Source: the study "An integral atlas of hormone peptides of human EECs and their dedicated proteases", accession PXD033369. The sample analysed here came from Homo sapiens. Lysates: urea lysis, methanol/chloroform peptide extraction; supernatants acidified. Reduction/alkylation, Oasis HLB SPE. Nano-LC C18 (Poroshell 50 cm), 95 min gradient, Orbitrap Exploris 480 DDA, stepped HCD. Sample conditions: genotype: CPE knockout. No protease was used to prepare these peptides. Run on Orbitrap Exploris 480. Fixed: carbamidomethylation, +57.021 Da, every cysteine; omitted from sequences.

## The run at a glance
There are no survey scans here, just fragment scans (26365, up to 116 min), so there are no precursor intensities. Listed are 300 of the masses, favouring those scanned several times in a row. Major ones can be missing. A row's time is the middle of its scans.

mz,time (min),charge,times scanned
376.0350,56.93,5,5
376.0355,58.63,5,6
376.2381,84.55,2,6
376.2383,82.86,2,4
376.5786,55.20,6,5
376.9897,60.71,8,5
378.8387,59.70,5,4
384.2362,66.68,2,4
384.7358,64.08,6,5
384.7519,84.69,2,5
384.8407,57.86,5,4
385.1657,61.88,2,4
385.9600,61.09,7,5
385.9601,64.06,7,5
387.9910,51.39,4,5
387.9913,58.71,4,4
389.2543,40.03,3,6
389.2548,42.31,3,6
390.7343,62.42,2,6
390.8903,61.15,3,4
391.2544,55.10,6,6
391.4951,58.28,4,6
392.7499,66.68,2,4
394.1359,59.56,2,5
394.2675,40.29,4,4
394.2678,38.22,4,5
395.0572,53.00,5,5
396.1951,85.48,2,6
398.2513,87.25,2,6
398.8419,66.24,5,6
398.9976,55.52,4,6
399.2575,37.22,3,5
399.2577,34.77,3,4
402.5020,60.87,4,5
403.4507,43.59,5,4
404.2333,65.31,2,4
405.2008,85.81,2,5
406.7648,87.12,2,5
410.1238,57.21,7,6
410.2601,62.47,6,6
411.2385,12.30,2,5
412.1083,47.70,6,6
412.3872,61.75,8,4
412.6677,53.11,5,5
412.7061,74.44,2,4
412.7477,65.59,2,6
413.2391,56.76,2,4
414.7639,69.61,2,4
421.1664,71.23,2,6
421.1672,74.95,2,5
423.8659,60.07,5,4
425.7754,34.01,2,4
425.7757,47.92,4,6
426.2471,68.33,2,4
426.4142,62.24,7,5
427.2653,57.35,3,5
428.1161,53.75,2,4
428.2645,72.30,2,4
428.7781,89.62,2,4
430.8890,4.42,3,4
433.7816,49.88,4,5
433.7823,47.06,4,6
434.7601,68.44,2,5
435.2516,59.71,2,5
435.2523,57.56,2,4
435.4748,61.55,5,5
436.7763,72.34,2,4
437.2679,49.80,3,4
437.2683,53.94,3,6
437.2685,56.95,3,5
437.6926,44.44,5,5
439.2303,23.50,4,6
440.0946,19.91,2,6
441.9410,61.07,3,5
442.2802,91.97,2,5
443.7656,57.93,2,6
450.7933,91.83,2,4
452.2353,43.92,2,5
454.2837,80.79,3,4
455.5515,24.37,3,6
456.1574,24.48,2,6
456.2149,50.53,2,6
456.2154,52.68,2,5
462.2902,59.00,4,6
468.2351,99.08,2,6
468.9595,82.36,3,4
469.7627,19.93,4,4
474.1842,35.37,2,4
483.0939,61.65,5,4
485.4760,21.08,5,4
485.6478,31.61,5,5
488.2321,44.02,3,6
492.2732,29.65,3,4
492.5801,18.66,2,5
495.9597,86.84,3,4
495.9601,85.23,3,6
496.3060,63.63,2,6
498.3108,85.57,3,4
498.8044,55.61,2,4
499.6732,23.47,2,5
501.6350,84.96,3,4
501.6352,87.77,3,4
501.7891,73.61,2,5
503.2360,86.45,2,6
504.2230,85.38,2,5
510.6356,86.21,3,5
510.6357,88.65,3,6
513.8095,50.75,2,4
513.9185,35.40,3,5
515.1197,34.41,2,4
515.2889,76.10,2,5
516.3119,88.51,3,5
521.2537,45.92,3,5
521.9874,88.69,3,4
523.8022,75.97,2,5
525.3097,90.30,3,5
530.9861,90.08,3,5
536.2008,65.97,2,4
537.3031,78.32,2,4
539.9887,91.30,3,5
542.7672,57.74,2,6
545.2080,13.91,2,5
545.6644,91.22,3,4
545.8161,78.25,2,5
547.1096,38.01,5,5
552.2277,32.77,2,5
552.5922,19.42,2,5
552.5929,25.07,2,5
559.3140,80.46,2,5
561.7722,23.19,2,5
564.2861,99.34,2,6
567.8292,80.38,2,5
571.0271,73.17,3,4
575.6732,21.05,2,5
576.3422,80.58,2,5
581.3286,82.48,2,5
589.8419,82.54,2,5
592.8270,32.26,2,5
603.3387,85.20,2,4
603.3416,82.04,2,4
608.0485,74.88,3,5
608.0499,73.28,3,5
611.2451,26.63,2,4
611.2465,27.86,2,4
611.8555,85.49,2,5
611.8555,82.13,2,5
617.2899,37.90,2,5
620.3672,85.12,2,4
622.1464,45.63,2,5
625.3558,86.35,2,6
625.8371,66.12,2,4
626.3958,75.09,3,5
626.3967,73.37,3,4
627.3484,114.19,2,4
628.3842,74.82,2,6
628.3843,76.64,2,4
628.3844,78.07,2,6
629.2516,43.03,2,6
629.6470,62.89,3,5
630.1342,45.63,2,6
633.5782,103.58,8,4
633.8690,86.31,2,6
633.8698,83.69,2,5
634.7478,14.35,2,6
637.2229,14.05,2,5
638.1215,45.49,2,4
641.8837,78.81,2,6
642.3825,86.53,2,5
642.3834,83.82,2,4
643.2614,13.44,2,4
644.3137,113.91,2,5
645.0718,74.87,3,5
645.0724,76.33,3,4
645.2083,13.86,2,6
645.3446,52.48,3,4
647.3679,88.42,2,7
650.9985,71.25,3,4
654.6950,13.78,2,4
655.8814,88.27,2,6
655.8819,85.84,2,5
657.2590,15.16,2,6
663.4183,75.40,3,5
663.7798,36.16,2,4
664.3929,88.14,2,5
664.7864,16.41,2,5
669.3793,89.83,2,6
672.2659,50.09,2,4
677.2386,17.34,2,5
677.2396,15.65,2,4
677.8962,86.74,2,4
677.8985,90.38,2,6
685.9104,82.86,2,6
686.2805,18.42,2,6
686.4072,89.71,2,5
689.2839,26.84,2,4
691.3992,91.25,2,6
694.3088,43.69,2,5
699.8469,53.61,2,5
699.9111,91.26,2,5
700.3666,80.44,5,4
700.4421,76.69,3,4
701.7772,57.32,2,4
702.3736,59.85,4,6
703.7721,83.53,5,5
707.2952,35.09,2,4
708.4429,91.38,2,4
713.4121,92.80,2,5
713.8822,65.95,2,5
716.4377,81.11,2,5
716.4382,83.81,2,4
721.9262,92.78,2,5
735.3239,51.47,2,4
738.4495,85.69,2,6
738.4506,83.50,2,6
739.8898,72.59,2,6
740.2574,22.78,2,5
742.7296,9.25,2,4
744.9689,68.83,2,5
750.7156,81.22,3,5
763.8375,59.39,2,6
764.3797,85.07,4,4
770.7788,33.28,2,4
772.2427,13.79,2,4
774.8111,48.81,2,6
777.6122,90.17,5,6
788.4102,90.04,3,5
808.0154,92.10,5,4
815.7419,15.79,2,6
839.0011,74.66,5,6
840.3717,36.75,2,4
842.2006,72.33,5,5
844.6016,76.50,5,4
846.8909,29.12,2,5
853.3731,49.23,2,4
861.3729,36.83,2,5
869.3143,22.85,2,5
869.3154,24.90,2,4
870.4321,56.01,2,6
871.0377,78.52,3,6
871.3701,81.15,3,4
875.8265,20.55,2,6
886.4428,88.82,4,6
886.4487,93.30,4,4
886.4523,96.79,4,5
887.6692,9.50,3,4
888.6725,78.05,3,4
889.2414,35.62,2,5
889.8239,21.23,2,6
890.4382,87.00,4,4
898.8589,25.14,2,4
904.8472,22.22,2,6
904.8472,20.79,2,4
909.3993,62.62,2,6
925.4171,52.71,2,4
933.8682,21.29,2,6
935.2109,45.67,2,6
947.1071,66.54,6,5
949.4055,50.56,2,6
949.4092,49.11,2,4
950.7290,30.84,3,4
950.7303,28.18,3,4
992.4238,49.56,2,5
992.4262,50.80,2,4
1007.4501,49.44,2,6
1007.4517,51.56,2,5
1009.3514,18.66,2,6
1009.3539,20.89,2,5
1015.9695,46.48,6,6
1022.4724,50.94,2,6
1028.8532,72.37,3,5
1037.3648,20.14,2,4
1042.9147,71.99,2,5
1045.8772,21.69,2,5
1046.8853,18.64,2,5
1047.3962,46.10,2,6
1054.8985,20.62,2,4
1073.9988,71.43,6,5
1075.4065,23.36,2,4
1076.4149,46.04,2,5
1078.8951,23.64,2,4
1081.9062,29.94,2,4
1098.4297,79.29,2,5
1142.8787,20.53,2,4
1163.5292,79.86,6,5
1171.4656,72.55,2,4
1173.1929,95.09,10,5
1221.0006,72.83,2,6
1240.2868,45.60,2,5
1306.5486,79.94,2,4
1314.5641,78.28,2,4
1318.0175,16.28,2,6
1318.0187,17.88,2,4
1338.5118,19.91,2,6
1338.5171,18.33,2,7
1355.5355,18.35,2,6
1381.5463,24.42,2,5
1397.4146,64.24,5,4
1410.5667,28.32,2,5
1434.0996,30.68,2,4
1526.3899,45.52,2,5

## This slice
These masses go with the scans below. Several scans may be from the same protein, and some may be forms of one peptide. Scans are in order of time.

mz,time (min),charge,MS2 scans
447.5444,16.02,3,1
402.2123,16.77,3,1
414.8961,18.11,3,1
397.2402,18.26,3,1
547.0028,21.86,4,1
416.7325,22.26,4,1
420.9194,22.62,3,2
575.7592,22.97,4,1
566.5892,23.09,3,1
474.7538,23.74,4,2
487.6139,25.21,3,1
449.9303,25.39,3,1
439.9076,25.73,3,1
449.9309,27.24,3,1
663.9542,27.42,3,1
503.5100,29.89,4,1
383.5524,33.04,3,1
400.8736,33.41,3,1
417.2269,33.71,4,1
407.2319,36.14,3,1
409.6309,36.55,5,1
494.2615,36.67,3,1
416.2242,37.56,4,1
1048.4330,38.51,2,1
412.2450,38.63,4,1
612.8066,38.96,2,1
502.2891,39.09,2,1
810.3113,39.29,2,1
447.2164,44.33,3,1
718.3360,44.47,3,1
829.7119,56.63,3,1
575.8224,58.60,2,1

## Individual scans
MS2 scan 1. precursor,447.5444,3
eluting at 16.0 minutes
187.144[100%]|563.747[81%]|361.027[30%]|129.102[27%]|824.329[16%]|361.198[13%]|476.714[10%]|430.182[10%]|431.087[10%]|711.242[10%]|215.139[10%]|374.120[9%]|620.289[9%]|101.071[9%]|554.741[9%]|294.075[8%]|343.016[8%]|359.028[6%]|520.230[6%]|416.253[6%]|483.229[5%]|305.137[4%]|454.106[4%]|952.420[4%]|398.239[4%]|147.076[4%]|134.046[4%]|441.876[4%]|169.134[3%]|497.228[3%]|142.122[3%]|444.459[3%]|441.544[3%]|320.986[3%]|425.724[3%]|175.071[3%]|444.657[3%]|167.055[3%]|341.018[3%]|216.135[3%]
Best hit: TISSKLKECCD
How sure: 99%
From: Albumin (ALB, P02769, Bos taurus), a common contaminant
Peaks accounted for: 134.046 (y1 +D), 294.075 (y2 +C), 454.106 (y3 +C), 711.242 (y5 +KE), 824.329 (y6 +L), 952.420 (y7 +K), 476.714 (y7^2+), 520.230 (y8^2+ +S), 563.747 (y9^2+ +S), 620.289 (y10^2+ +I), 215.139 (b2 +TI), 554.741 (y9-H2O^2+), 187.144 (a2), 441.544 (precursor-H2O^3+), 147.076 (SS-CO internal), 175.071 (SS internal), 216.135 (SK internal), 416.253 (ISSK internal), 441.876 (precursor-H2O^3+ isotope)

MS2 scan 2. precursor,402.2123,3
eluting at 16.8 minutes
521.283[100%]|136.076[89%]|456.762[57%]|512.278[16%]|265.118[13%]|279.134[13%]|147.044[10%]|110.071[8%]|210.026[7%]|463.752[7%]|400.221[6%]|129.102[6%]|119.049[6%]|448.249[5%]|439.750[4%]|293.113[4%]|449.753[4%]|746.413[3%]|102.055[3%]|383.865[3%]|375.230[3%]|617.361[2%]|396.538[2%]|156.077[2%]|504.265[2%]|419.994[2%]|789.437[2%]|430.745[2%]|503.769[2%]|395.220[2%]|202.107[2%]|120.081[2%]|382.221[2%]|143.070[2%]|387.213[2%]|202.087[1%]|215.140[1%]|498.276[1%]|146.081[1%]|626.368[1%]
Best hit: YEIARRHPY
How sure: 99%
From: Albumin (ALB, P02769, Bos taurus), a common contaminant
Peaks accounted for: 279.134 (y2 +PY), 400.221 (y6^2+), 456.762 (y7^2+ +I), 521.283 (y8^2+ +E), 293.113 (b2 +YE), 789.437 (b6), 395.220 (b6^2+), 463.752 (b7^2+ +H), 512.278 (b8^2+ +P), 448.249 (y7-NH3^2+), 503.769 (b8-NH3^2+), 265.118 (a2), 396.538 (precursor-NH3^3+), 102.055 (E immonium), 110.071 (H immonium), 136.076 (Y immonium)

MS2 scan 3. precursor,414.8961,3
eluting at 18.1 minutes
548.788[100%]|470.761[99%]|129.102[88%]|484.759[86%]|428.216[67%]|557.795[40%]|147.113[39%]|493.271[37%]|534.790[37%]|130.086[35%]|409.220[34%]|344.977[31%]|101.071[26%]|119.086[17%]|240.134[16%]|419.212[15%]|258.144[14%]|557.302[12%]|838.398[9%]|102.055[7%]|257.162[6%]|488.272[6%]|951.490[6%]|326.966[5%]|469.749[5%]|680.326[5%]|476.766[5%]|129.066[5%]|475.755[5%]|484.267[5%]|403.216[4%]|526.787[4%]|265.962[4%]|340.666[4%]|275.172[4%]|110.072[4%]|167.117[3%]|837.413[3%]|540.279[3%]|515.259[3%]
Best hit: [-17.0265]-QRLRCASIQK
How sure: 90%
From: Albumin (ALB, P02769, Bos taurus), a common contaminant
Peaks accounted for: 147.113 (y1 +K), 275.172 (y2 +Q), 488.272 (y8^2+), 428.216 (b7^2+), 484.759 (b8^2+ +I), 548.788 (b9^2+ +Q), 129.102 (y1-H2O), 130.086 (y1-NH3), 257.162 (y2-H2O), 258.144 (y2-NH3), 680.326 (b5-NH3), 340.666 (b5-NH3^2+), 837.413 (b7-H2O), 838.398 (b7-NH3), 419.212 (b7-H2O^2+), 951.490 (b8-NH3), 475.755 (b8-H2O^2+), 540.279 (b9-NH3^2+), 409.220 (precursor-NH3^3+), 101.071 (Q immonium)

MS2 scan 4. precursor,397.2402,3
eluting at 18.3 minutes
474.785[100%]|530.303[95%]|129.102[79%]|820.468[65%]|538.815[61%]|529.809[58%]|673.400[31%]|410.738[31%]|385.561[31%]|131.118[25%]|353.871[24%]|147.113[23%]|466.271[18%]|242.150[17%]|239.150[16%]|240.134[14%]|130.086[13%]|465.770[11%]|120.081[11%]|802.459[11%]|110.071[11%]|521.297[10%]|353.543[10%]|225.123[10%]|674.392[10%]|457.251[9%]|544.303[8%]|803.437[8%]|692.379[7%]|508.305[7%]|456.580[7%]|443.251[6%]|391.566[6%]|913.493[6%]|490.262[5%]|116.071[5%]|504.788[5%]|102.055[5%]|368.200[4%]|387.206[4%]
Best hit: IQKFGERALK
How sure: 99%
From: Albumin (ALB, P02769, Bos taurus), a common contaminant
Peaks accounted for: 147.113 (y1 +K), 673.400 (y6), 820.468 (y7 +F), 410.738 (y7^2+), 474.785 (y8^2+ +K), 538.815 (y9^2+ +Q), 242.150 (b2 +IQ), 129.102 (y1-H2O), 130.086 (y1-NH3), 802.459 (y7-H2O), 803.437 (y7-NH3), 466.271 (y8-NH3^2+), 529.809 (y9-H2O^2+), 530.303 (y9-NH3^2+), 225.123 (b2-NH3), 913.493 (b8-NH3), 457.251 (b8-NH3^2+), 391.566 (precursor-NH3^3+), 102.055 (E immonium), 120.081 (F immonium)

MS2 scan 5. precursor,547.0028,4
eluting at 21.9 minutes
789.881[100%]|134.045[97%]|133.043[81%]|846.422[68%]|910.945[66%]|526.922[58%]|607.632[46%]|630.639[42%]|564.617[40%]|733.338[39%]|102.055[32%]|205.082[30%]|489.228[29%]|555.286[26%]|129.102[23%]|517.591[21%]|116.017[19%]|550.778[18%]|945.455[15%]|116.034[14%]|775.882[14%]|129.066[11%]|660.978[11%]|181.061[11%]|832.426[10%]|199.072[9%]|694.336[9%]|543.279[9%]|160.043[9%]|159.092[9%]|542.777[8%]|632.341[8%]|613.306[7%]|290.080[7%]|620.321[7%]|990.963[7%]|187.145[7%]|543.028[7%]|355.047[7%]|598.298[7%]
Best hit: LTKVHKECCHGDLLECAD
How sure: 90%
From: Albumin (ALB, P02769, Bos taurus), a common contaminant
Peaks accounted for: 134.045 (y1 +D), 205.082 (y2 +A), 733.338 (b12^2+), 489.228 (b12^3+), 789.881 (b13^2+ +L), 526.922 (b13^3+), 846.422 (b14^2+ +L), 564.617 (b14^3+), 910.945 (b15^2+ +E), 607.632 (b15^3+), 990.963 (b16^2+ +C), 660.978 (b16^3+), 116.034 (y1-H2O), 187.145 (a2), 290.080 (EC internal), 102.055 (E immonium), 133.043 (C(cam) immonium)

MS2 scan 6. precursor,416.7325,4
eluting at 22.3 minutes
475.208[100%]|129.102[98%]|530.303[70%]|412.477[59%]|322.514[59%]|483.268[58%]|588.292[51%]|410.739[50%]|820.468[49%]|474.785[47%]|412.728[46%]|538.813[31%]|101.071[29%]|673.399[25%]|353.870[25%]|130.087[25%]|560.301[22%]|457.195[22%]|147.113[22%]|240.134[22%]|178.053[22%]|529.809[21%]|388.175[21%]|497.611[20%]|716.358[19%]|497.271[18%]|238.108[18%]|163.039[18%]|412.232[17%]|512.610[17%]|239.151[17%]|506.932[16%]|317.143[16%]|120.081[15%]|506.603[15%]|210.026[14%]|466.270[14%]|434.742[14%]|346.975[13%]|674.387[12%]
Against scan 4, the neutral mass is about 474.20 Da heavier. Recurring here: that scan's y1, y6, y7, y7^2+, y8^2+ and y9^2+. Moved by the same mass: that scan's b2 to 716.358 (b6 here).
Best hit: RCASIQKFGERALK
How sure: 99%
From: Albumin (ALB, P02769, Bos taurus), a common contaminant
Peaks accounted for: 147.113 (y1 +K), 673.399 (y6), 820.468 (y7 +F), 410.739 (y7^2+), 474.785 (y8^2+ +K), 538.813 (y9^2+ +Q), 674.387 (y12^2+ +ASI), 317.143 (b2 +RC), 388.175 (b3 +A), 475.208 (b4 +S), 238.108 (b4^2+), 588.292 (b5 +I), 716.358 (b6 +Q), 506.603 (b13^3+), 129.102 (y1-H2O), 130.087 (y1-NH3), 466.270 (y8-NH3^2+), 529.809 (y9-H2O^2+), 530.303 (y9-NH3^2+), 457.195 (b4-H2O), 560.301 (a5), 412.232 (precursor-H2O^4+), 412.477 (precursor-NH3^4+), 101.071 (Q immonium), 120.081 (F immonium), 412.728 (precursor-NH3^4+ isotope), 506.932 (b13^3+ isotope)

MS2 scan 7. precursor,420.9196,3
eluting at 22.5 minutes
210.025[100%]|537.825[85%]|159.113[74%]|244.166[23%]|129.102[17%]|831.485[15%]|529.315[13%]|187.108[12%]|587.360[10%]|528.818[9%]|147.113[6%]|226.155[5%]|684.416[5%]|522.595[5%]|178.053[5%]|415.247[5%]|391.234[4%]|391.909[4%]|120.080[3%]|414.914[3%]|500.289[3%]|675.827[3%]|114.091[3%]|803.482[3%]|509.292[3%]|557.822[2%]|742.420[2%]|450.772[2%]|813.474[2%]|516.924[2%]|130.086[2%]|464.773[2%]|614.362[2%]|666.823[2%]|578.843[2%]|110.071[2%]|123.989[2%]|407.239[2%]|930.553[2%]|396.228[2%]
Best hit: SVARLSQKFPK
How sure: 99%
From: Albumin (ALB, P02769, Bos taurus), a common contaminant
Peaks accounted for: 147.113 (y1 +K), 244.166 (y2 +P), 391.234 (y3 +F), 537.825 (y9^2+), 587.360 (y10^2+ +V), 391.909 (y10^3+), 187.108 (b2 +SV), 614.362 (b6), 742.420 (b7 +Q), 509.292 (b9^2+ +KF), 557.822 (b10^2+ +P), 129.102 (y1-H2O), 130.086 (y1-NH3), 226.155 (y2-H2O), 528.818 (y9-H2O^2+), 529.315 (y9-NH3^2+), 578.843 (y10-NH3^2+), 500.289 (b9-H2O^2+), 159.113 (a2), 414.914 (precursor-H2O^3+), 415.247 (precursor-NH3^3+), 120.080 (F immonium)

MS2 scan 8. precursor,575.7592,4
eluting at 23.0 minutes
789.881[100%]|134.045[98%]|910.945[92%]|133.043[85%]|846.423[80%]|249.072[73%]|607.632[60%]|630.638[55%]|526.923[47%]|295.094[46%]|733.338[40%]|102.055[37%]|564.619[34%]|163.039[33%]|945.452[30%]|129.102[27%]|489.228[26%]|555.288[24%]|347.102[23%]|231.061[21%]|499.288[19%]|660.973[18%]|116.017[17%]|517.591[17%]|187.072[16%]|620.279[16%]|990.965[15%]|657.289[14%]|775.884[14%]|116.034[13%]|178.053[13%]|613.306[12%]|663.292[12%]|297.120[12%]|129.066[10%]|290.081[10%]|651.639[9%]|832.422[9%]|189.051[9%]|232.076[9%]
Against scan 5, this peptide measures about 115.03 Da heavier. Shared peaks include scan 5's b13^3+, b14^2+, b14^3+, b15^2+, b15^3+, b16^2+, b16^3+ and y1.
Best hit: LTKVHKECCHGDLLECADD
How sure: 90%
From: Albumin (ALB, P02769, Bos taurus), a common contaminant
Peaks accounted for: 134.045 (y1 +D), 249.072 (y2 +D), 733.338 (b12^2+), 489.228 (b12^3+), 789.881 (b13^2+ +L), 526.923 (b13^3+), 846.423 (b14^2+ +L), 564.619 (b14^3+), 910.945 (b15^2+ +E), 607.632 (b15^3+), 990.965 (b16^2+ +C), 660.973 (b16^3+), 116.034 (y1-H2O), 231.061 (y2-H2O), 187.072 (AD internal), 232.076 (CA internal), 290.081 (EC internal), 347.102 (CAD internal), 102.055 (E immonium), 133.043 (C(cam) immonium)

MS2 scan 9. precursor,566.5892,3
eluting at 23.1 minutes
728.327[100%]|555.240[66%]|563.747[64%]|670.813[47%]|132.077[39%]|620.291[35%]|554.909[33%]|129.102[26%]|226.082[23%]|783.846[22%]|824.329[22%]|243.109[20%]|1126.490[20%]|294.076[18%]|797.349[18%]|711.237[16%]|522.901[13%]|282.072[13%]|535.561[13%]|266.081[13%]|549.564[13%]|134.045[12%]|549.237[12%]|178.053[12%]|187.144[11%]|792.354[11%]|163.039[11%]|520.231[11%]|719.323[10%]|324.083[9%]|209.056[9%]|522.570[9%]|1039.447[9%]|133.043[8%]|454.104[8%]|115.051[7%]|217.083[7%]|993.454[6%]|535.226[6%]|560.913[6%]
Compared with scan 1, this peptide measures about 357.13 Da heavier. Shared peaks include that scan's y1, y2, y3, y5, y6, y8^2+, y9^2+ and y10^2+.
Best hit: NQDTISSKLKECCD
How sure: 99%
From: Albumin (ALB, P02769, Bos taurus), a common contaminant
Peaks accounted for: 134.045 (y1 +D), 294.076 (y2 +C), 454.104 (y3 +C), 711.237 (y5 +KE), 824.329 (y6 +L), 1039.447 (y8 +SK), 520.231 (y8^2+), 1126.490 (y9 +S), 563.747 (y9^2+), 620.291 (y10^2+ +I), 670.813 (y11^2+ +T), 728.327 (y12^2+ +D), 792.354 (y13^2+ +Q), 243.109 (b2 +NQ), 719.323 (y12-H2O^2+), 783.846 (y13-NH3^2+), 226.082 (b2-NH3), 555.240 (b5-NH3), 560.913 (precursor-NH3^3+), 217.083 (DT internal), 133.043 (C(cam) immonium)

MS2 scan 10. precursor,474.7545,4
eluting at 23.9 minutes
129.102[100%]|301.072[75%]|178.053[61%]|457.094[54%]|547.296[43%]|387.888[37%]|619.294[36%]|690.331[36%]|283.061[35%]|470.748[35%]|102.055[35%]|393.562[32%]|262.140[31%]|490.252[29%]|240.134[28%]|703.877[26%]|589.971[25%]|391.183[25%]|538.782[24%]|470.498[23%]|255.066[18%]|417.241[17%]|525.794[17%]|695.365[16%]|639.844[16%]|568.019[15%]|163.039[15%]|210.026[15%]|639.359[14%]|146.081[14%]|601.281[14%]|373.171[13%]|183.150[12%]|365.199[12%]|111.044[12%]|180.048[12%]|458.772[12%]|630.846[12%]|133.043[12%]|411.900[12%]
Best hit: KPLLEKSHCIAEVEKD
How sure: 90%
From: Albumin (ALB, P02769, Bos taurus), a common contaminant
Peaks accounted for: 262.140 (y2 +KD), 391.183 (y3 +E), 490.252 (y4 +V), 619.294 (y5 +E), 690.331 (y6 +A), 589.971 (y15^3+), 547.296 (b9^2+), 365.199 (b9^3+), 639.359 (b11^2+ +IA), 703.877 (b12^2+ +E), 373.171 (y3-H2O), 601.281 (y5-H2O), 538.782 (b9-NH3^2+), 630.846 (b11-NH3^2+), 695.365 (b12-NH3^2+), 470.498 (precursor-NH3^4+), 102.055 (E immonium), 133.043 (C(cam) immonium), 470.748 (precursor-NH3^4+ isotope)

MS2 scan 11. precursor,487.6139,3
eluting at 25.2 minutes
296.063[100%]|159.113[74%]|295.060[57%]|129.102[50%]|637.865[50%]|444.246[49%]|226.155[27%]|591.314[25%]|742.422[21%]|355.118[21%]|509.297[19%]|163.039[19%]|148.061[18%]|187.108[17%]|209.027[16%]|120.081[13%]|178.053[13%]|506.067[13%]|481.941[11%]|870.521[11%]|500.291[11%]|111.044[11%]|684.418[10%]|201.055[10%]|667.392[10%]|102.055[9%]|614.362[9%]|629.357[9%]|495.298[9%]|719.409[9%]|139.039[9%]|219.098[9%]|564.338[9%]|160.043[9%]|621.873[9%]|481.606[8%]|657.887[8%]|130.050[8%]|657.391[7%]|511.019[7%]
Against scan 7, the neutral mass is about 200.08 Da heavier. The peaks in common include scan 7's b2, b6, b7 and b9^2+. Shifted by that mass, divided by the ion's charge: scan 7's y2 to 444.246 (y4 here), y3 to 591.314 (y5 here), y9^2+ to 637.865 (y11^2+ here).
Best hit: SVARLSQKFPKAE
How sure: 99%
From: Albumin (ALB, P02769, Bos taurus), a common contaminant
Peaks accounted for: 148.061 (y1 +E), 219.098 (y2 +A), 444.246 (y4 +PK), 591.314 (y5 +F), 719.409 (y6 +K), 637.865 (y11^2+), 187.108 (b2 +SV), 614.362 (b6), 742.422 (b7 +Q), 870.521 (b8 +K), 509.297 (b9^2+ +F), 621.873 (b11^2+ +PK), 657.391 (b12^2+ +A), 130.050 (y1-H2O), 629.357 (y11-NH3^2+), 500.291 (b9-H2O^2+), 159.113 (a2), 481.606 (precursor-H2O^3+), 481.941 (precursor-NH3^3+), 226.155 (PK internal), 102.055 (E immonium), 120.081 (F immonium), 657.887 (b12^2+ isotope)

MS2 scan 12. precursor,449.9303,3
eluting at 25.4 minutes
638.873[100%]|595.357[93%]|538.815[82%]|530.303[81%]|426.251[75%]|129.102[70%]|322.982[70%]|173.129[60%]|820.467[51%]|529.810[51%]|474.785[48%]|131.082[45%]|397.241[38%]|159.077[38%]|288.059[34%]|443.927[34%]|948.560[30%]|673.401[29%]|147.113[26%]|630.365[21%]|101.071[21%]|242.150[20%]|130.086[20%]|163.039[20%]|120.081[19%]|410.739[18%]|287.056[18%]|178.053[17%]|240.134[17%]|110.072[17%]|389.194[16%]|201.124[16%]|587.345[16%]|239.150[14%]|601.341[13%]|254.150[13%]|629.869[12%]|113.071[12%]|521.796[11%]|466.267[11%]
Against scan 4, this peptide measures about 158.07 Da heavier. The peaks in common include that scan's y1, y6, y7, y7^2+, y8^2+ and y9^2+.
Best hit: ASIQKFGERALK
How sure: 99%
From: Albumin (ALB, P02769, Bos taurus), a common contaminant
Peaks accounted for: 147.113 (y1 +K), 673.401 (y6), 820.467 (y7 +F), 410.739 (y7^2+), 948.560 (y8 +K), 474.785 (y8^2+), 538.815 (y9^2+ +Q), 595.357 (y10^2+ +I), 397.241 (y10^3+), 638.873 (y11^2+ +S), 426.251 (y11^3+), 159.077 (b2 +AS), 601.341 (b11^2+), 129.102 (y1-H2O), 130.086 (y1-NH3), 466.267 (y8-NH3^2+), 529.810 (y9-H2O^2+), 530.303 (y9-NH3^2+), 629.869 (y11-H2O^2+), 630.365 (y11-NH3^2+), 254.150 (b3-H2O), 131.082 (a2), 443.927 (precursor-H2O^3+), 173.129 (SI-CO internal), 201.124 (SI internal), 242.150 (IQ internal), 101.071 (Q immonium), 120.081 (F immonium)

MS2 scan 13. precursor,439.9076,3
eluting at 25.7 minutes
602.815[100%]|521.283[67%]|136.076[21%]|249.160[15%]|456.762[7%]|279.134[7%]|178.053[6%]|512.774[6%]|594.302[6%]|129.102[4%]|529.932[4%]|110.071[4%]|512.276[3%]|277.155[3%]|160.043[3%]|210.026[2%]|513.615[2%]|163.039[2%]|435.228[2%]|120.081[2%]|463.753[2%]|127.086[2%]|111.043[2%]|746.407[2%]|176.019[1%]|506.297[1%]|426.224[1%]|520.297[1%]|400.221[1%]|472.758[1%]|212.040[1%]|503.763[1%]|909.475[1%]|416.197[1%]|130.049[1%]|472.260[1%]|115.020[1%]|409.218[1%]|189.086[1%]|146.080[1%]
Relative to scan 2, this peptide measures about 113.09 Da heavier. Recurring here: that scan's y2, y6^2+, y7^2+ and y8^2+. Shifted by that mass, divided by the ion's charge: that scan's b7^2+ to 520.297 (b8^2+ here).
Best hit: LYEIARRHPY
How sure: 99%
From: Albumin (ALB, P02769, Bos taurus), a common contaminant
Peaks accounted for: 279.134 (y2 +PY), 416.197 (y3 +H), 400.221 (y6^2+ +ARR), 456.762 (y7^2+ +I), 521.283 (y8^2+ +E), 602.815 (y9^2+ +Y), 277.155 (b2 +LY), 520.297 (b8^2+), 512.276 (y8-H2O^2+), 512.774 (y8-NH3^2+), 594.302 (y9-NH3^2+), 249.160 (a2), 110.071 (H immonium), 136.076 (Y immonium)

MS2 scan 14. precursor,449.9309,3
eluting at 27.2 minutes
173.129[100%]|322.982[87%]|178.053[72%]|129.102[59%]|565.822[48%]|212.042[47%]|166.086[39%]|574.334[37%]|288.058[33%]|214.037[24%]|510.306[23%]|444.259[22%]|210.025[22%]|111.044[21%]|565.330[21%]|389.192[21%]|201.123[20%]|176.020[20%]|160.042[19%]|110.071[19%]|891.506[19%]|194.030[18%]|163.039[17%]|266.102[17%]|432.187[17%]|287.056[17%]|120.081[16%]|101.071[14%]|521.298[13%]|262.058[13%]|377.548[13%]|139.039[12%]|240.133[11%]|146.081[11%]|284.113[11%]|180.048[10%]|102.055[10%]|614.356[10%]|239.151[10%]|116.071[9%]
Best hit: SIQKFGERALKA
How sure: 90%
From: Albumin (ALB, P02769, Bos taurus), a common contaminant
Peaks accounted for: 891.506 (y8), 510.306 (y9^2+ +K), 574.334 (y10^2+ +Q), 201.123 (b2 +SI), 565.822 (b10^2+), 565.330 (y10-H2O^2+), 173.129 (a2), 444.259 (precursor-NH3^3+), 101.071 (Q immonium), 102.055 (E immonium), 120.081 (F immonium)

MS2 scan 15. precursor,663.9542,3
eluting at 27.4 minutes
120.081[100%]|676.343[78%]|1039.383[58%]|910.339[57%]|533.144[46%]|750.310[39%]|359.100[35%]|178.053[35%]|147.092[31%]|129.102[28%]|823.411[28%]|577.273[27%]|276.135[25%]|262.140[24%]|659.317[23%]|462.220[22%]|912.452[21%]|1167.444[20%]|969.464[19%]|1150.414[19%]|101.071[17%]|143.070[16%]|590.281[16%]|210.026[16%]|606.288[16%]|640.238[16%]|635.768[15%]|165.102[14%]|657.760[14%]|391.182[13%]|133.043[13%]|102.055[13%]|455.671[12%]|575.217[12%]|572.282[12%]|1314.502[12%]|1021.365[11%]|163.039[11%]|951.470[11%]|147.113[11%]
Best hit: NKYNGVFQECCQAEDK
How sure: 99%
From: Albumin (ALB, P02769, Bos taurus), a common contaminant
Peaks accounted for: 147.113 (y1 +K), 262.140 (y2 +D), 391.182 (y3 +E), 462.220 (y4 +A), 590.281 (y5 +Q), 750.310 (y6 +C), 910.339 (y7 +C), 455.671 (y7^2+), 1039.383 (y8 +E), 1167.444 (y9 +Q), 1314.502 (y10 +F), 657.760 (y10^2+), 577.273 (b5), 676.343 (b6 +V), 823.411 (b7 +F), 951.470 (b8 +Q), 129.102 (y1-H2O), 1021.365 (y8-H2O), 1150.414 (y9-NH3), 575.217 (y9-H2O^2+), 659.317 (b6-NH3), 276.135 (FQ internal), 101.071 (Q immonium), 102.055 (E immonium), 120.081 (F immonium), 133.043 (C(cam) immonium)

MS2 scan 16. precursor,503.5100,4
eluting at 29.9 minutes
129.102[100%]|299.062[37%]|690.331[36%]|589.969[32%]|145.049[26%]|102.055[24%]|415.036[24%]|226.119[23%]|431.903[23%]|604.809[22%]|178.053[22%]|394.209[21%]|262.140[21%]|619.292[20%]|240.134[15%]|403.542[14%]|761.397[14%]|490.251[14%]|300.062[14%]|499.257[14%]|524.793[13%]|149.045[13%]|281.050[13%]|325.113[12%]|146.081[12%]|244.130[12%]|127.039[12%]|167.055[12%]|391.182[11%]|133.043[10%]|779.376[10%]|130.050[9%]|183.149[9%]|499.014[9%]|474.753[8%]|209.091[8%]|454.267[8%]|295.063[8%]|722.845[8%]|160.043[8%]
Against scan 10, this peptide measures about 115.02 Da heavier. The peaks in common include that scan's y2, y3, y4, y5, y6 and y15^3+. Moved by the same mass, divided by the ion's charge: scan 10's b9^2+ to 604.809 (b10^2+ here), b9^3+ to 403.542 (b10^3+ here), b12^2+ to 761.397 (b13^2+ here).
Best hit: DKPLLEKSHCIAEVEKD
How sure: 98%
From: Albumin (ALB, P02769, Bos taurus), a common contaminant
Peaks accounted for: 262.140 (y2 +KD), 391.182 (y3 +E), 490.251 (y4 +V), 619.292 (y5 +E), 690.331 (y6 +A), 722.845 (y12^2+), 779.376 (y13^2+ +L), 589.969 (y15^3+ +PL), 474.753 (y16^4+ +K), 244.130 (b2 +DK), 454.267 (b4 +PL), 524.793 (b9^2+), 604.809 (b10^2+ +C), 403.542 (b10^3+), 761.397 (b13^2+ +IAE), 226.119 (b2-H2O), 499.257 (precursor-NH3^4+), 102.055 (E immonium), 133.043 (C(cam) immonium)

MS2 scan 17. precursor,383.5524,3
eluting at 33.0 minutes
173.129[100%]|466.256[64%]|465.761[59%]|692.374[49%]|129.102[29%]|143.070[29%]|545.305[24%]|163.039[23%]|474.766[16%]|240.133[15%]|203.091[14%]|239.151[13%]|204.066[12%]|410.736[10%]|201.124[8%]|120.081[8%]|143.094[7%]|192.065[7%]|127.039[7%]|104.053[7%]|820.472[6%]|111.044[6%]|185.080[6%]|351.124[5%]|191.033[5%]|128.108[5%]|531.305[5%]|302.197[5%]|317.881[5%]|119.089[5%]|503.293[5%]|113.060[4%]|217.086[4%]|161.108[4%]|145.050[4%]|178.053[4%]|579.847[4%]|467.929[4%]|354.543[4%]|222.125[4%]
Against scan 14, the neutral mass is about 199.14 Da lighter. Recurring here: scan 14's b2. Moved by the same mass, divided by the ion's charge: that scan's y8 to 692.374 (y6 here), y9^2+ to 410.736 (y7^2+ here), y10^2+ to 474.766 (y8^2+ here).
Best hit: SIQKFGERAL
How sure: 99%
From: Albumin (ALB, P02769, Bos taurus), a common contaminant
Peaks accounted for: 545.305 (y5), 692.374 (y6 +F), 820.472 (y7 +K), 410.736 (y7^2+), 474.766 (y8^2+ +Q), 531.305 (y9^2+ +I), 354.543 (y9^3+), 201.124 (b2 +SI), 465.761 (y8-H2O^2+), 466.256 (y8-NH3^2+), 173.129 (a2), 120.081 (F immonium)

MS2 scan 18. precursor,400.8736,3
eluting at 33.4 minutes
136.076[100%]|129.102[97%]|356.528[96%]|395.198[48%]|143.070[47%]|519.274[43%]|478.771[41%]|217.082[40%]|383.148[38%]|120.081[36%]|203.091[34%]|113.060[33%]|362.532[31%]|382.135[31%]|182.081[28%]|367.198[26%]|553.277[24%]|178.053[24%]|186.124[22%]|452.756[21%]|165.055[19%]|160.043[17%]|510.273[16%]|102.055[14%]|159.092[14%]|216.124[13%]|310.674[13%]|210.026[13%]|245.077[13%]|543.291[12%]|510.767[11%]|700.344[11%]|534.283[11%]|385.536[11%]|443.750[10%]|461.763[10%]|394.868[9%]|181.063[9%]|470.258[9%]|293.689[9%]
Best hit: DEKKFWGKY
How sure: 99%
From: Albumin (ALB, P02769, Bos taurus), a common contaminant
Peaks accounted for: 182.081 (y1 +Y), 367.198 (y3 +GK), 553.277 (y4 +W), 700.344 (y5 +F), 478.771 (y7^2+ +KK), 543.291 (y8^2+ +E), 362.532 (y8^3+), 245.077 (b2 +DE), 510.273 (b8^2+), 470.258 (y7-NH3^2+), 534.283 (y8-H2O^2+), 217.082 (a2), 394.868 (precursor-H2O^3+), 395.198 (precursor-NH3^3+), 519.274 (KFWG internal), 102.055 (E immonium), 120.081 (F immonium), 136.076 (Y immonium), 159.092 (W immonium)

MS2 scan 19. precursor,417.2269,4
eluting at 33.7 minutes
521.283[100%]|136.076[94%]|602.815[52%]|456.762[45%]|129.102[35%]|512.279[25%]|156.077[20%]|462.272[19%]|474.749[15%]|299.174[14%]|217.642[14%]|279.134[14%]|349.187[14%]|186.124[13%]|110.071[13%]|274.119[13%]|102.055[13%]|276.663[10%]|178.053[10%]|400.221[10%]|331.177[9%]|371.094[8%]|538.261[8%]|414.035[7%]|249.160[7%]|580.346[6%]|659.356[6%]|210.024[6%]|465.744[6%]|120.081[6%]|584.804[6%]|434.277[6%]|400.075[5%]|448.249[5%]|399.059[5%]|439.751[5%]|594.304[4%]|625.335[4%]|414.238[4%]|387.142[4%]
Against scan 13, the neutral mass is about 348.18 Da heavier. Recurring here: scan 13's y2, y6^2+, y7^2+, y8^2+ and y9^2+. Moved by the same mass: that scan's b2 to 625.335 (b5 here).
Best hit: GKYLYEIARRHPY
How sure: 99%
From: Albumin (ALB, P02769, Bos taurus), a common contaminant
Peaks accounted for: 279.134 (y2 +PY), 400.221 (y6^2+), 456.762 (y7^2+ +I), 521.283 (y8^2+ +E), 602.815 (y9^2+ +Y), 659.356 (y10^2+ +L), 186.124 (b2 +GK), 349.187 (b3 +Y), 462.272 (b4 +L), 625.335 (b5 +Y), 448.249 (y7-NH3^2+), 512.279 (y8-H2O^2+), 594.304 (y9-NH3^2+), 331.177 (b3-H2O), 434.277 (a4), 102.055 (E immonium), 110.071 (H immonium), 136.076 (Y immonium)

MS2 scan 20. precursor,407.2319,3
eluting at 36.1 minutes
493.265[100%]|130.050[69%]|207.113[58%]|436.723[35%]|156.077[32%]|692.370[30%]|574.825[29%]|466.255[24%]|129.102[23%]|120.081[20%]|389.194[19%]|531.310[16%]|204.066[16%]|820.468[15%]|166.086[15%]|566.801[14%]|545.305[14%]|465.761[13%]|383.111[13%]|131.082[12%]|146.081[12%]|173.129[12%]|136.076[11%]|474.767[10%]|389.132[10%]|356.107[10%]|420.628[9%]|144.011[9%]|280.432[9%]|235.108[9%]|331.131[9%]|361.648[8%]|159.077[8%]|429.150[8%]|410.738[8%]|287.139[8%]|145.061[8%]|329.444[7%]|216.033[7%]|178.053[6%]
Relative to scan 17, this peptide measures about 71.04 Da heavier. Recurring here: scan 17's y5, y6, y7, y7^2+, y8^2+ and y9^2+.
Best hit: ASIQKFGERAL
How sure: 99%
From: Albumin (ALB, P02769, Bos taurus), a common contaminant
Peaks accounted for: 545.305 (y5), 692.370 (y6 +F), 820.468 (y7 +K), 410.738 (y7^2+), 474.767 (y8^2+ +Q), 531.310 (y9^2+ +I), 574.825 (y10^2+ +S), 159.077 (b2 +AS), 465.761 (y8-H2O^2+), 466.255 (y8-NH3^2+), 131.082 (a2), 120.081 (F immonium)

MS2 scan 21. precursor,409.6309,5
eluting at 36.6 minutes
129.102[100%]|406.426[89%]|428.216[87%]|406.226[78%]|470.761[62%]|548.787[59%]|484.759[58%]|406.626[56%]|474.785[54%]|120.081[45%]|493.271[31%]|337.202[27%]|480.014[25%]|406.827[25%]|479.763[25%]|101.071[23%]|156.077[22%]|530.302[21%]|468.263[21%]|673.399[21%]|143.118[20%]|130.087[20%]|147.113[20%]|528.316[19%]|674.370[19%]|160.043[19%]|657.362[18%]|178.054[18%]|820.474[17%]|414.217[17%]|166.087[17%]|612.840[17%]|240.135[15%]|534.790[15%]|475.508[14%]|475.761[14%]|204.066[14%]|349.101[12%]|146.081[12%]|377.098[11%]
Relative to scan 3, this peptide measures about 801.45 Da heavier. Recurring here: that scan's b7^2+, b8^2+, b9^2+ and y1.
Best hit: [-17.0265]-QRLRCASIQKFGERALK
How sure: 90%
From: Albumin (ALB, P02769, Bos taurus), a common contaminant
Peaks accounted for: 147.113 (y1 +K), 673.399 (y6), 337.202 (y6^2+), 820.474 (y7 +F), 474.785 (y8^2+ +K), 428.216 (b7^2+), 484.759 (b8^2+ +I), 548.787 (b9^2+ +Q), 612.840 (b10^2+ +K), 129.102 (y1-H2O), 130.087 (y1-NH3), 530.302 (y9-NH3^2+), 406.226 (precursor-NH3^5+), 101.071 (Q immonium), 120.081 (F immonium), 406.426 (precursor-NH3^5+ isotope), 406.626 (precursor-NH3^5+ 2nd isotope), 406.827 (precursor-NH3^5+ 3rd isotope)

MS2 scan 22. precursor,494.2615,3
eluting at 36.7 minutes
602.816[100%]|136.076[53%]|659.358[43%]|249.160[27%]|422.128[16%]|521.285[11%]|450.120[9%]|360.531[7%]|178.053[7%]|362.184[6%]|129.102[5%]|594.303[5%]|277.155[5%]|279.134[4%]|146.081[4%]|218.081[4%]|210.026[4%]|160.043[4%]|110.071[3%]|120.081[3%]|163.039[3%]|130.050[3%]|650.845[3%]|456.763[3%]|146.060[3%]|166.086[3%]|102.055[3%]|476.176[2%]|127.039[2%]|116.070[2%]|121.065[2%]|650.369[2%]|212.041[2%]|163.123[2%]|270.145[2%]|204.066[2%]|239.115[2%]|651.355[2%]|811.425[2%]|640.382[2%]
Relative to scan 13, the neutral mass is about 163.06 Da heavier. Shared peaks include that scan's y2, y7^2+, y8^2+ and y9^2+.
Best hit: YLYEIARRHPY
How sure: 99%
From: Albumin (ALB, P02769, Bos taurus), a common contaminant
Peaks accounted for: 279.134 (y2 +PY), 456.763 (y7^2+), 521.285 (y8^2+ +E), 602.816 (y9^2+ +Y), 659.358 (y10^2+ +L), 277.155 (b2 +YL), 594.303 (y9-NH3^2+), 650.845 (y10-NH3^2+), 249.160 (a2), 102.055 (E immonium), 110.071 (H immonium), 136.076 (Y immonium)

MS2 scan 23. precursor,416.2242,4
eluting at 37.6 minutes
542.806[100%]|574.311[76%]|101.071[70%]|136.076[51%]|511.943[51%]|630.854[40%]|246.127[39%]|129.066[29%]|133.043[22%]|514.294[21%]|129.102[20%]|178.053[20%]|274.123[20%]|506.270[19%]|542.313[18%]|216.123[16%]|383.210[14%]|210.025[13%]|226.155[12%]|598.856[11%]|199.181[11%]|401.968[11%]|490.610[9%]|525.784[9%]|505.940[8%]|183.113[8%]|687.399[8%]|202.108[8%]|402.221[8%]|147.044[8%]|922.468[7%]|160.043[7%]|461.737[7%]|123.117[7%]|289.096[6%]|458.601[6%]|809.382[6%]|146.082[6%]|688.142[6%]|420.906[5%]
Best hit: GACLLPKIETM[+15.9949]REK
How sure: 99%
From: Albumin (ALB, P02769, Bos taurus), a common contaminant
Peaks accounted for: 809.382 (y6), 922.468 (y7 +I), 461.737 (y7^2+), 525.784 (y8^2+ +K), 574.311 (y9^2+ +P), 383.210 (y9^3+), 630.854 (y10^2+ +L), 420.906 (y10^3+), 687.399 (y11^2+ +L), 458.601 (y11^3+), 511.943 (y12^3+ +C), 401.968 (y13^4+ +A), 129.066 (b2 +GA), 289.096 (b3 +C), 129.102 (y1-H2O), 542.313 (y9-CH4SO^2+), 598.856 (y10-CH4SO^2+), 101.071 (a2), 226.155 (PK internal), 246.127 (CL-CO internal), 274.123 (CL internal), 133.043 (C(cam) immonium), 402.221 (y13^4+ isotope)

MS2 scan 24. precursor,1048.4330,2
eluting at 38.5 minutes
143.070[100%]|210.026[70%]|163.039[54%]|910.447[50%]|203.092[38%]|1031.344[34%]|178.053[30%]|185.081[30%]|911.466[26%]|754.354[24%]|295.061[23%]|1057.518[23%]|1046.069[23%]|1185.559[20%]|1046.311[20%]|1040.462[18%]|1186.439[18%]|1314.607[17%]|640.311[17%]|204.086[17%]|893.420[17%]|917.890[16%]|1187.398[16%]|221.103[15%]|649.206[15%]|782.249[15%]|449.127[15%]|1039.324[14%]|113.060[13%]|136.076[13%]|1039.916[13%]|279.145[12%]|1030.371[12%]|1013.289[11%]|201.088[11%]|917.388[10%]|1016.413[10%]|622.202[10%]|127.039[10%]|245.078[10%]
Best hit: YANKYNGVFQECCQAED
How sure: 99%
From: Albumin (ALB, P02769, Bos taurus), a common contaminant
Peaks accounted for: 622.202 (y5), 782.249 (y6 +C), 640.311 (b5), 754.354 (b6 +N), 910.447 (b8 +GV), 1057.518 (b9 +F), 1185.559 (b10 +Q), 1314.607 (b11 +E), 917.388 (b15^2+), 245.078 (y2-H2O), 893.420 (b8-NH3), 1039.916 (precursor-NH3^2+), 449.127 (CCQ internal), 136.076 (Y immonium), 917.890 (b15^2+ isotope)

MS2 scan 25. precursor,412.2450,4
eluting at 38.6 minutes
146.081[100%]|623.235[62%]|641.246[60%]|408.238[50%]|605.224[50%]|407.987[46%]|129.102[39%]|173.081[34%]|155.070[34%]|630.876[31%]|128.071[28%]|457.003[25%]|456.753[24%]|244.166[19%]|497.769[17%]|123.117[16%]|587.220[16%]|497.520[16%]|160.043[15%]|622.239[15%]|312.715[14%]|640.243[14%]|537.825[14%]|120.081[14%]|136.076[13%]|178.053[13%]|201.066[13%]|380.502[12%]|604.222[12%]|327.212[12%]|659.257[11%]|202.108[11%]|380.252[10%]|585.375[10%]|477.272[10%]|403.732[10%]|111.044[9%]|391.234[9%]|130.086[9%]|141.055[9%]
Relative to scan 7, the neutral mass is about 385.21 Da heavier. Shared peaks include that scan's y2, y3 and y9^2+.
Best hit: KAWSVARLSQKFPK
How sure: 90%
From: Albumin (ALB, P02769, Bos taurus), a common contaminant
Peaks accounted for: 244.166 (y2 +PK), 391.234 (y3 +F), 537.825 (y9^2+), 630.876 (y11^2+ +SV), 129.102 (y1-H2O), 130.086 (y1-NH3), 407.987 (precursor-NH3^4+), 120.081 (F immonium), 408.238 (precursor-NH3^4+ isotope)

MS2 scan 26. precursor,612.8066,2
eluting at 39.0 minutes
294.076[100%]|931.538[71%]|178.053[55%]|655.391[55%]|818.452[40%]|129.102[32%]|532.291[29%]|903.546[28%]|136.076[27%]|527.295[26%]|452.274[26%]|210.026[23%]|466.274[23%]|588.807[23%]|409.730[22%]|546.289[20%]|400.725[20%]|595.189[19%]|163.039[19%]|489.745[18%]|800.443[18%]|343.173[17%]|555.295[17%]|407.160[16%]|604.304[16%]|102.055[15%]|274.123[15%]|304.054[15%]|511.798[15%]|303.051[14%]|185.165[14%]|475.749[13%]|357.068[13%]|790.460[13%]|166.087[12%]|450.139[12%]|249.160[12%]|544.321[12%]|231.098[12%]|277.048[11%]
Best hit: RADLAKYICD
How sure: 99%
From: Albumin (ALB, P02769, Bos taurus), a common contaminant
Peaks accounted for: 294.076 (y2 +CD), 407.160 (y3 +I), 343.173 (b3 +RAD), 527.295 (b5 +LA), 655.391 (b6 +K), 818.452 (b7 +Y), 409.730 (b7^2+), 931.538 (b8 +I), 466.274 (b8^2+), 546.289 (b9^2+ +C), 800.443 (b7-H2O), 400.725 (b7-H2O^2+), 790.460 (a7), 903.546 (a8), 274.123 (IC internal), 136.076 (Y immonium)

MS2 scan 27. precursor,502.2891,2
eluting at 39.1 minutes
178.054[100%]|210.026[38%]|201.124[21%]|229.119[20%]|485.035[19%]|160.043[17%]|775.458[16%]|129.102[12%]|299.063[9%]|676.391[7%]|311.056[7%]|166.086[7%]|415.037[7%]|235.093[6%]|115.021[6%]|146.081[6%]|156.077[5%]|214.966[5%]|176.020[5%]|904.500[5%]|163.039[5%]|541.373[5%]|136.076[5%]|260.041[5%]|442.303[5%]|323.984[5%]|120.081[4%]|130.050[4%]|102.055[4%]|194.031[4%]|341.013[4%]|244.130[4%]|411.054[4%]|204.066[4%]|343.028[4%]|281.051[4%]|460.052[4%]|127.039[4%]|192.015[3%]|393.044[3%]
Best hit: VEVTKLVTD
How sure: 99%
From: Albumin (ALB, P02769, Bos taurus), a common contaminant
Peaks accounted for: 235.093 (y2 +TD), 676.391 (y6), 775.458 (y7 +V), 904.500 (y8 +E), 229.119 (b2 +VE), 201.124 (a2), 102.055 (E immonium)

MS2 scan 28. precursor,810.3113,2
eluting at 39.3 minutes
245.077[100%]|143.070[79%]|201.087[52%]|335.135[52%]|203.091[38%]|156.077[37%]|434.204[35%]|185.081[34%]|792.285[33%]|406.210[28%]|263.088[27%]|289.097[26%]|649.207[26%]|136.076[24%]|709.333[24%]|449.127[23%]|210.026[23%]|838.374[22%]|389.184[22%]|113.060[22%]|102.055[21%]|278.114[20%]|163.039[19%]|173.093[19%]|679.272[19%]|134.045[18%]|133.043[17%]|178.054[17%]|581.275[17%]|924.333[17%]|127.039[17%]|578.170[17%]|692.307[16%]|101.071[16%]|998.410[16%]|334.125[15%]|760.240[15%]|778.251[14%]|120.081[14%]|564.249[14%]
Relative to scan 24, the neutral mass is about 476.24 Da lighter. Shifted by that mass: that scan's b6 to 278.114 (b2 here), b8 to 434.204 (b4 here), b9 to 581.275 (b5 here), b11 to 838.374 (b7 here).
Best hit: YNGVFQECCQAED
How sure: 99%
From: Albumin (ALB, P02769, Bos taurus), a common contaminant
Peaks accounted for: 134.045 (y1 +D), 263.088 (y2 +E), 334.125 (y3 +A), 278.114 (b2 +YN), 335.135 (b3 +G), 434.204 (b4 +V), 581.275 (b5 +F), 709.333 (b6 +Q), 838.374 (b7 +E), 998.410 (b8 +C), 245.077 (y2-H2O), 564.249 (b5-NH3), 692.307 (b6-NH3), 406.210 (a4), 449.127 (CCQ internal), 578.170 (QECC internal), 101.071 (Q immonium), 102.055 (E immonium), 120.081 (F immonium), 133.043 (C(cam) immonium), 136.076 (Y immonium)

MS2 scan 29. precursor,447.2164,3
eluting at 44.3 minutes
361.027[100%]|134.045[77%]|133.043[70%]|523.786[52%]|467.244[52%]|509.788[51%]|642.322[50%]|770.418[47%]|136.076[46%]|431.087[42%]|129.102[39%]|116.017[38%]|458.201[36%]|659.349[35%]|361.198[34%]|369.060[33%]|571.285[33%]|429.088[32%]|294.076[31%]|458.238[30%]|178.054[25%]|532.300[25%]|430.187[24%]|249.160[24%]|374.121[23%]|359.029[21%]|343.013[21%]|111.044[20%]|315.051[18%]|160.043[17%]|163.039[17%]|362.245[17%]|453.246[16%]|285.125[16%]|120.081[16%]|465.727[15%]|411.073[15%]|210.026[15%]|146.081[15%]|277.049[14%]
Against scan 26, this peptide measures about 115.03 Da heavier. Recurring here: that scan's y2. Shifted by that mass, divided by the ion's charge: scan 26's b3 to 458.201 (b4 here), b5 to 642.322 (b6 here), b6 to 770.418 (b7 here), b7^2+ to 467.244 (b8^2+ here), b8^2+ to 523.786 (b9^2+ here).
Best hit: DRADLAKYICD
How sure: 99%
From: Albumin (ALB, P02769, Bos taurus), a common contaminant
Peaks accounted for: 134.045 (y1 +D), 294.076 (y2 +C), 458.201 (b4), 571.285 (b5 +L), 642.322 (b6 +A), 770.418 (b7 +K), 467.244 (b8^2+ +Y), 523.786 (b9^2+ +I), 458.238 (b8-H2O^2+), 133.043 (C(cam) immonium), 136.076 (Y immonium)

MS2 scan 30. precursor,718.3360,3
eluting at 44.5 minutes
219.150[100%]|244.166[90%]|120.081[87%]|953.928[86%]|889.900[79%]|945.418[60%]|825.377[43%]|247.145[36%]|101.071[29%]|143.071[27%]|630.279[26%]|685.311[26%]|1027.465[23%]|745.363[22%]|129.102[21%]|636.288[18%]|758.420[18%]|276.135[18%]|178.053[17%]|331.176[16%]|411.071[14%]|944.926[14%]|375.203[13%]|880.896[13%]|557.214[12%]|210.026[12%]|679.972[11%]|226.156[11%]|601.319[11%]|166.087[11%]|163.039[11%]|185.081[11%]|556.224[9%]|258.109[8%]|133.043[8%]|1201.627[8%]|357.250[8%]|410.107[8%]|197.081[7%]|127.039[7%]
Best hit: VFQECCQAEDKGACLLPK
How sure: 99%
From: Albumin (ALB, P02769, Bos taurus), a common contaminant
Peaks accounted for: 244.166 (y2 +PK), 357.250 (y3 +L), 758.420 (y7), 1201.627 (y11), 601.319 (y11^2+), 745.363 (y13^2+ +CQ), 825.377 (y14^2+ +C), 889.900 (y15^2+ +E), 953.928 (y16^2+ +Q), 636.288 (y16^3+), 1027.465 (y17^2+ +F), 685.311 (y17^3+), 247.145 (b2 +VF), 375.203 (b3 +Q), 129.102 (y1-H2O), 226.156 (y2-H2O), 880.896 (y15-H2O^2+), 944.926 (y16-H2O^2+), 945.418 (y16-NH3^2+), 219.150 (a2), 258.109 (QE internal), 276.135 (FQ internal), 101.071 (Q immonium), 120.081 (F immonium), 133.043 (C(cam) immonium)

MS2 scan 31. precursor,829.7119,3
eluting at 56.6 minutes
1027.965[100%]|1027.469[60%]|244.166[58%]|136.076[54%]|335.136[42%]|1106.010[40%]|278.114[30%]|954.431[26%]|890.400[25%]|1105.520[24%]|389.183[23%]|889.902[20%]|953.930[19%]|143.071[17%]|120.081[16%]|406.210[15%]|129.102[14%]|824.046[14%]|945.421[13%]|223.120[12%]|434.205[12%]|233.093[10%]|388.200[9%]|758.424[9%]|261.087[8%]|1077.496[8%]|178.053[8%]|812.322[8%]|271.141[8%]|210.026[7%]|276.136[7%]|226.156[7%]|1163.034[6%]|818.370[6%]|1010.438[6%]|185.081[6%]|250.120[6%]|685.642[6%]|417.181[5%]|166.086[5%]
Compared with scan 30, this peptide measures about 334.13 Da heavier. The peaks in common include that scan's y2, y7, y15^2+, y16^2+ and y17^2+.
Best hit: YNGVFQECCQAEDKGACLLPK
How sure: 90%
From: Albumin (ALB, P02769, Bos taurus), a common contaminant
Peaks accounted for: 244.166 (y2 +PK), 758.424 (y7), 889.902 (y15^2+), 953.930 (y16^2+ +Q), 1027.469 (y17^2+ +F), 278.114 (b2 +YN), 335.136 (b3 +G), 434.205 (b4 +V), 129.102 (y1-H2O), 226.156 (y2-H2O), 945.421 (y16-NH3^2+), 261.087 (b2-NH3), 417.181 (b4-NH3), 250.120 (a2), 406.210 (a4), 271.141 (NGV internal), 276.136 (FQ internal), 120.081 (F immonium), 136.076 (Y immonium), 890.400 (y15^2+ isotope), 954.431 (y16^2+ isotope), 1027.965 (y17^2+ isotope)

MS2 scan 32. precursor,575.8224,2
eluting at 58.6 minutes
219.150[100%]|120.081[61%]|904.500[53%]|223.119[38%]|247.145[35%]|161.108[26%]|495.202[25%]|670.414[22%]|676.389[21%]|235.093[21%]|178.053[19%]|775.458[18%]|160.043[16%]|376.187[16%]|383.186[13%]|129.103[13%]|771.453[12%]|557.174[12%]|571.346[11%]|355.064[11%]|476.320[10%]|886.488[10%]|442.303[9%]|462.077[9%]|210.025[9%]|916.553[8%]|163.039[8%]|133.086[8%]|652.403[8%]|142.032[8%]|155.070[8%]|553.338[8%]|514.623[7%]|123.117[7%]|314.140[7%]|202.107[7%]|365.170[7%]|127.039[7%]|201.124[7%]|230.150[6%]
Compared with scan 27, the neutral mass is about 147.07 Da heavier. Recurring here: scan 27's y2, y6, y7 and y8. Shifted by that mass: scan 27's b2 to 376.187 (b3 here).
Best hit: FVEVTKLVTD
How sure: 90%
From: Albumin (ALB, P02769, Bos taurus), a common contaminant
Peaks accounted for: 235.093 (y2 +TD), 676.389 (y6), 775.458 (y7 +V), 904.500 (y8 +E), 247.145 (b2 +FV), 376.187 (b3 +E), 916.553 (b8), 886.488 (y8-H2O), 219.150 (a2), 201.124 (VT internal), 230.150 (TK internal), 442.303 (VTKL internal), 120.081 (F immonium)

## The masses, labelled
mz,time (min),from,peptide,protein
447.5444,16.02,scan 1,TISSKLKECCD,"ALB of Bos taurus, a contaminant"
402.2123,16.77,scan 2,YEIARRHPY,"ALB of Bos taurus, a contaminant"
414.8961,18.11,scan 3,[-17.0265]-QRLRCASIQK,"ALB of Bos taurus, a contaminant"
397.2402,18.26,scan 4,IQKFGERALK,"ALB of Bos taurus, a contaminant"
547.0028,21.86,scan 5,LTKVHKECCHGDLLECAD,"ALB of Bos taurus, a contaminant"
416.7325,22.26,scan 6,RCASIQKFGERALK,"ALB of Bos taurus, a contaminant"
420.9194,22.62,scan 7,SVARLSQKFPK,"ALB of Bos taurus, a contaminant"
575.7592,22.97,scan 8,LTKVHKECCHGDLLECADD,"ALB of Bos taurus, a contaminant"
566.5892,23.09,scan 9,NQDTISSKLKECCD,"ALB of Bos taurus, a contaminant"
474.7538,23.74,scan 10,KPLLEKSHCIAEVEKD,"ALB of Bos taurus, a contaminant"
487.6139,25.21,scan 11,SVARLSQKFPKAE,"ALB of Bos taurus, a contaminant"
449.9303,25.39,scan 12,ASIQKFGERALK,"ALB of Bos taurus, a contaminant"
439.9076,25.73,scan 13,LYEIARRHPY,"ALB of Bos taurus, a contaminant"
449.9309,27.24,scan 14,SIQKFGERALKA,"ALB of Bos taurus, a contaminant"
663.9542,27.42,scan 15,NKYNGVFQECCQAEDK,"ALB of Bos taurus, a contaminant"
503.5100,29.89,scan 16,DKPLLEKSHCIAEVEKD,"ALB of Bos taurus, a contaminant"
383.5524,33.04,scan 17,SIQKFGERAL,"ALB of Bos taurus, a contaminant"
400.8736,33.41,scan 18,DEKKFWGKY,"ALB of Bos taurus, a contaminant"
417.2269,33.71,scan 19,GKYLYEIARRHPY,"ALB of Bos taurus, a contaminant"
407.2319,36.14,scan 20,ASIQKFGERAL,"ALB of Bos taurus, a contaminant"
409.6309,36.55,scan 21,[-17.0265]-QRLRCASIQKFGERALK,"ALB of Bos taurus, a contaminant"
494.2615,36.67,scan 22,YLYEIARRHPY,"ALB of Bos taurus, a contaminant"
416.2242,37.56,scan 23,GACLLPKIETM[+15.9949]REK,"ALB of Bos taurus, a contaminant"
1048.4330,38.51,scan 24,YANKYNGVFQECCQAED,"ALB of Bos taurus, a contaminant"
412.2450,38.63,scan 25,KAWSVARLSQKFPK,"ALB of Bos taurus, a contaminant"
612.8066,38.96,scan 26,RADLAKYICD,"ALB of Bos taurus, a contaminant"
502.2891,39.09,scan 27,VEVTKLVTD,"ALB of Bos taurus, a contaminant"
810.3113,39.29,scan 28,YNGVFQECCQAED,"ALB of Bos taurus, a contaminant"
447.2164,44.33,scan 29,DRADLAKYICD,"ALB of Bos taurus, a contaminant"
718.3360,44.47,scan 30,VFQECCQAEDKGACLLPK,"ALB of Bos taurus, a contaminant"
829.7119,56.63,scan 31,YNGVFQECCQAEDKGACLLPK,"ALB of Bos taurus, a contaminant"
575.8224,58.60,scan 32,FVEVTKLVTD,"ALB of Bos taurus, a contaminant"

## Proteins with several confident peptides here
- Scans 1, 2, 3, 4, 5, 6, 7, 8, 9, 10, 11, 12, 13, 14, 15, 16, 17, 18, 19, 20, 21, 22, 23, 24, 25, 26, 27, 28, 29, 30, 31 and 32: 32 peptides of Albumin (ALB, P02769, Bos taurus), a common contaminant. These scans cover residues 153-171, 180-211 and 219-319 of its 607 residues.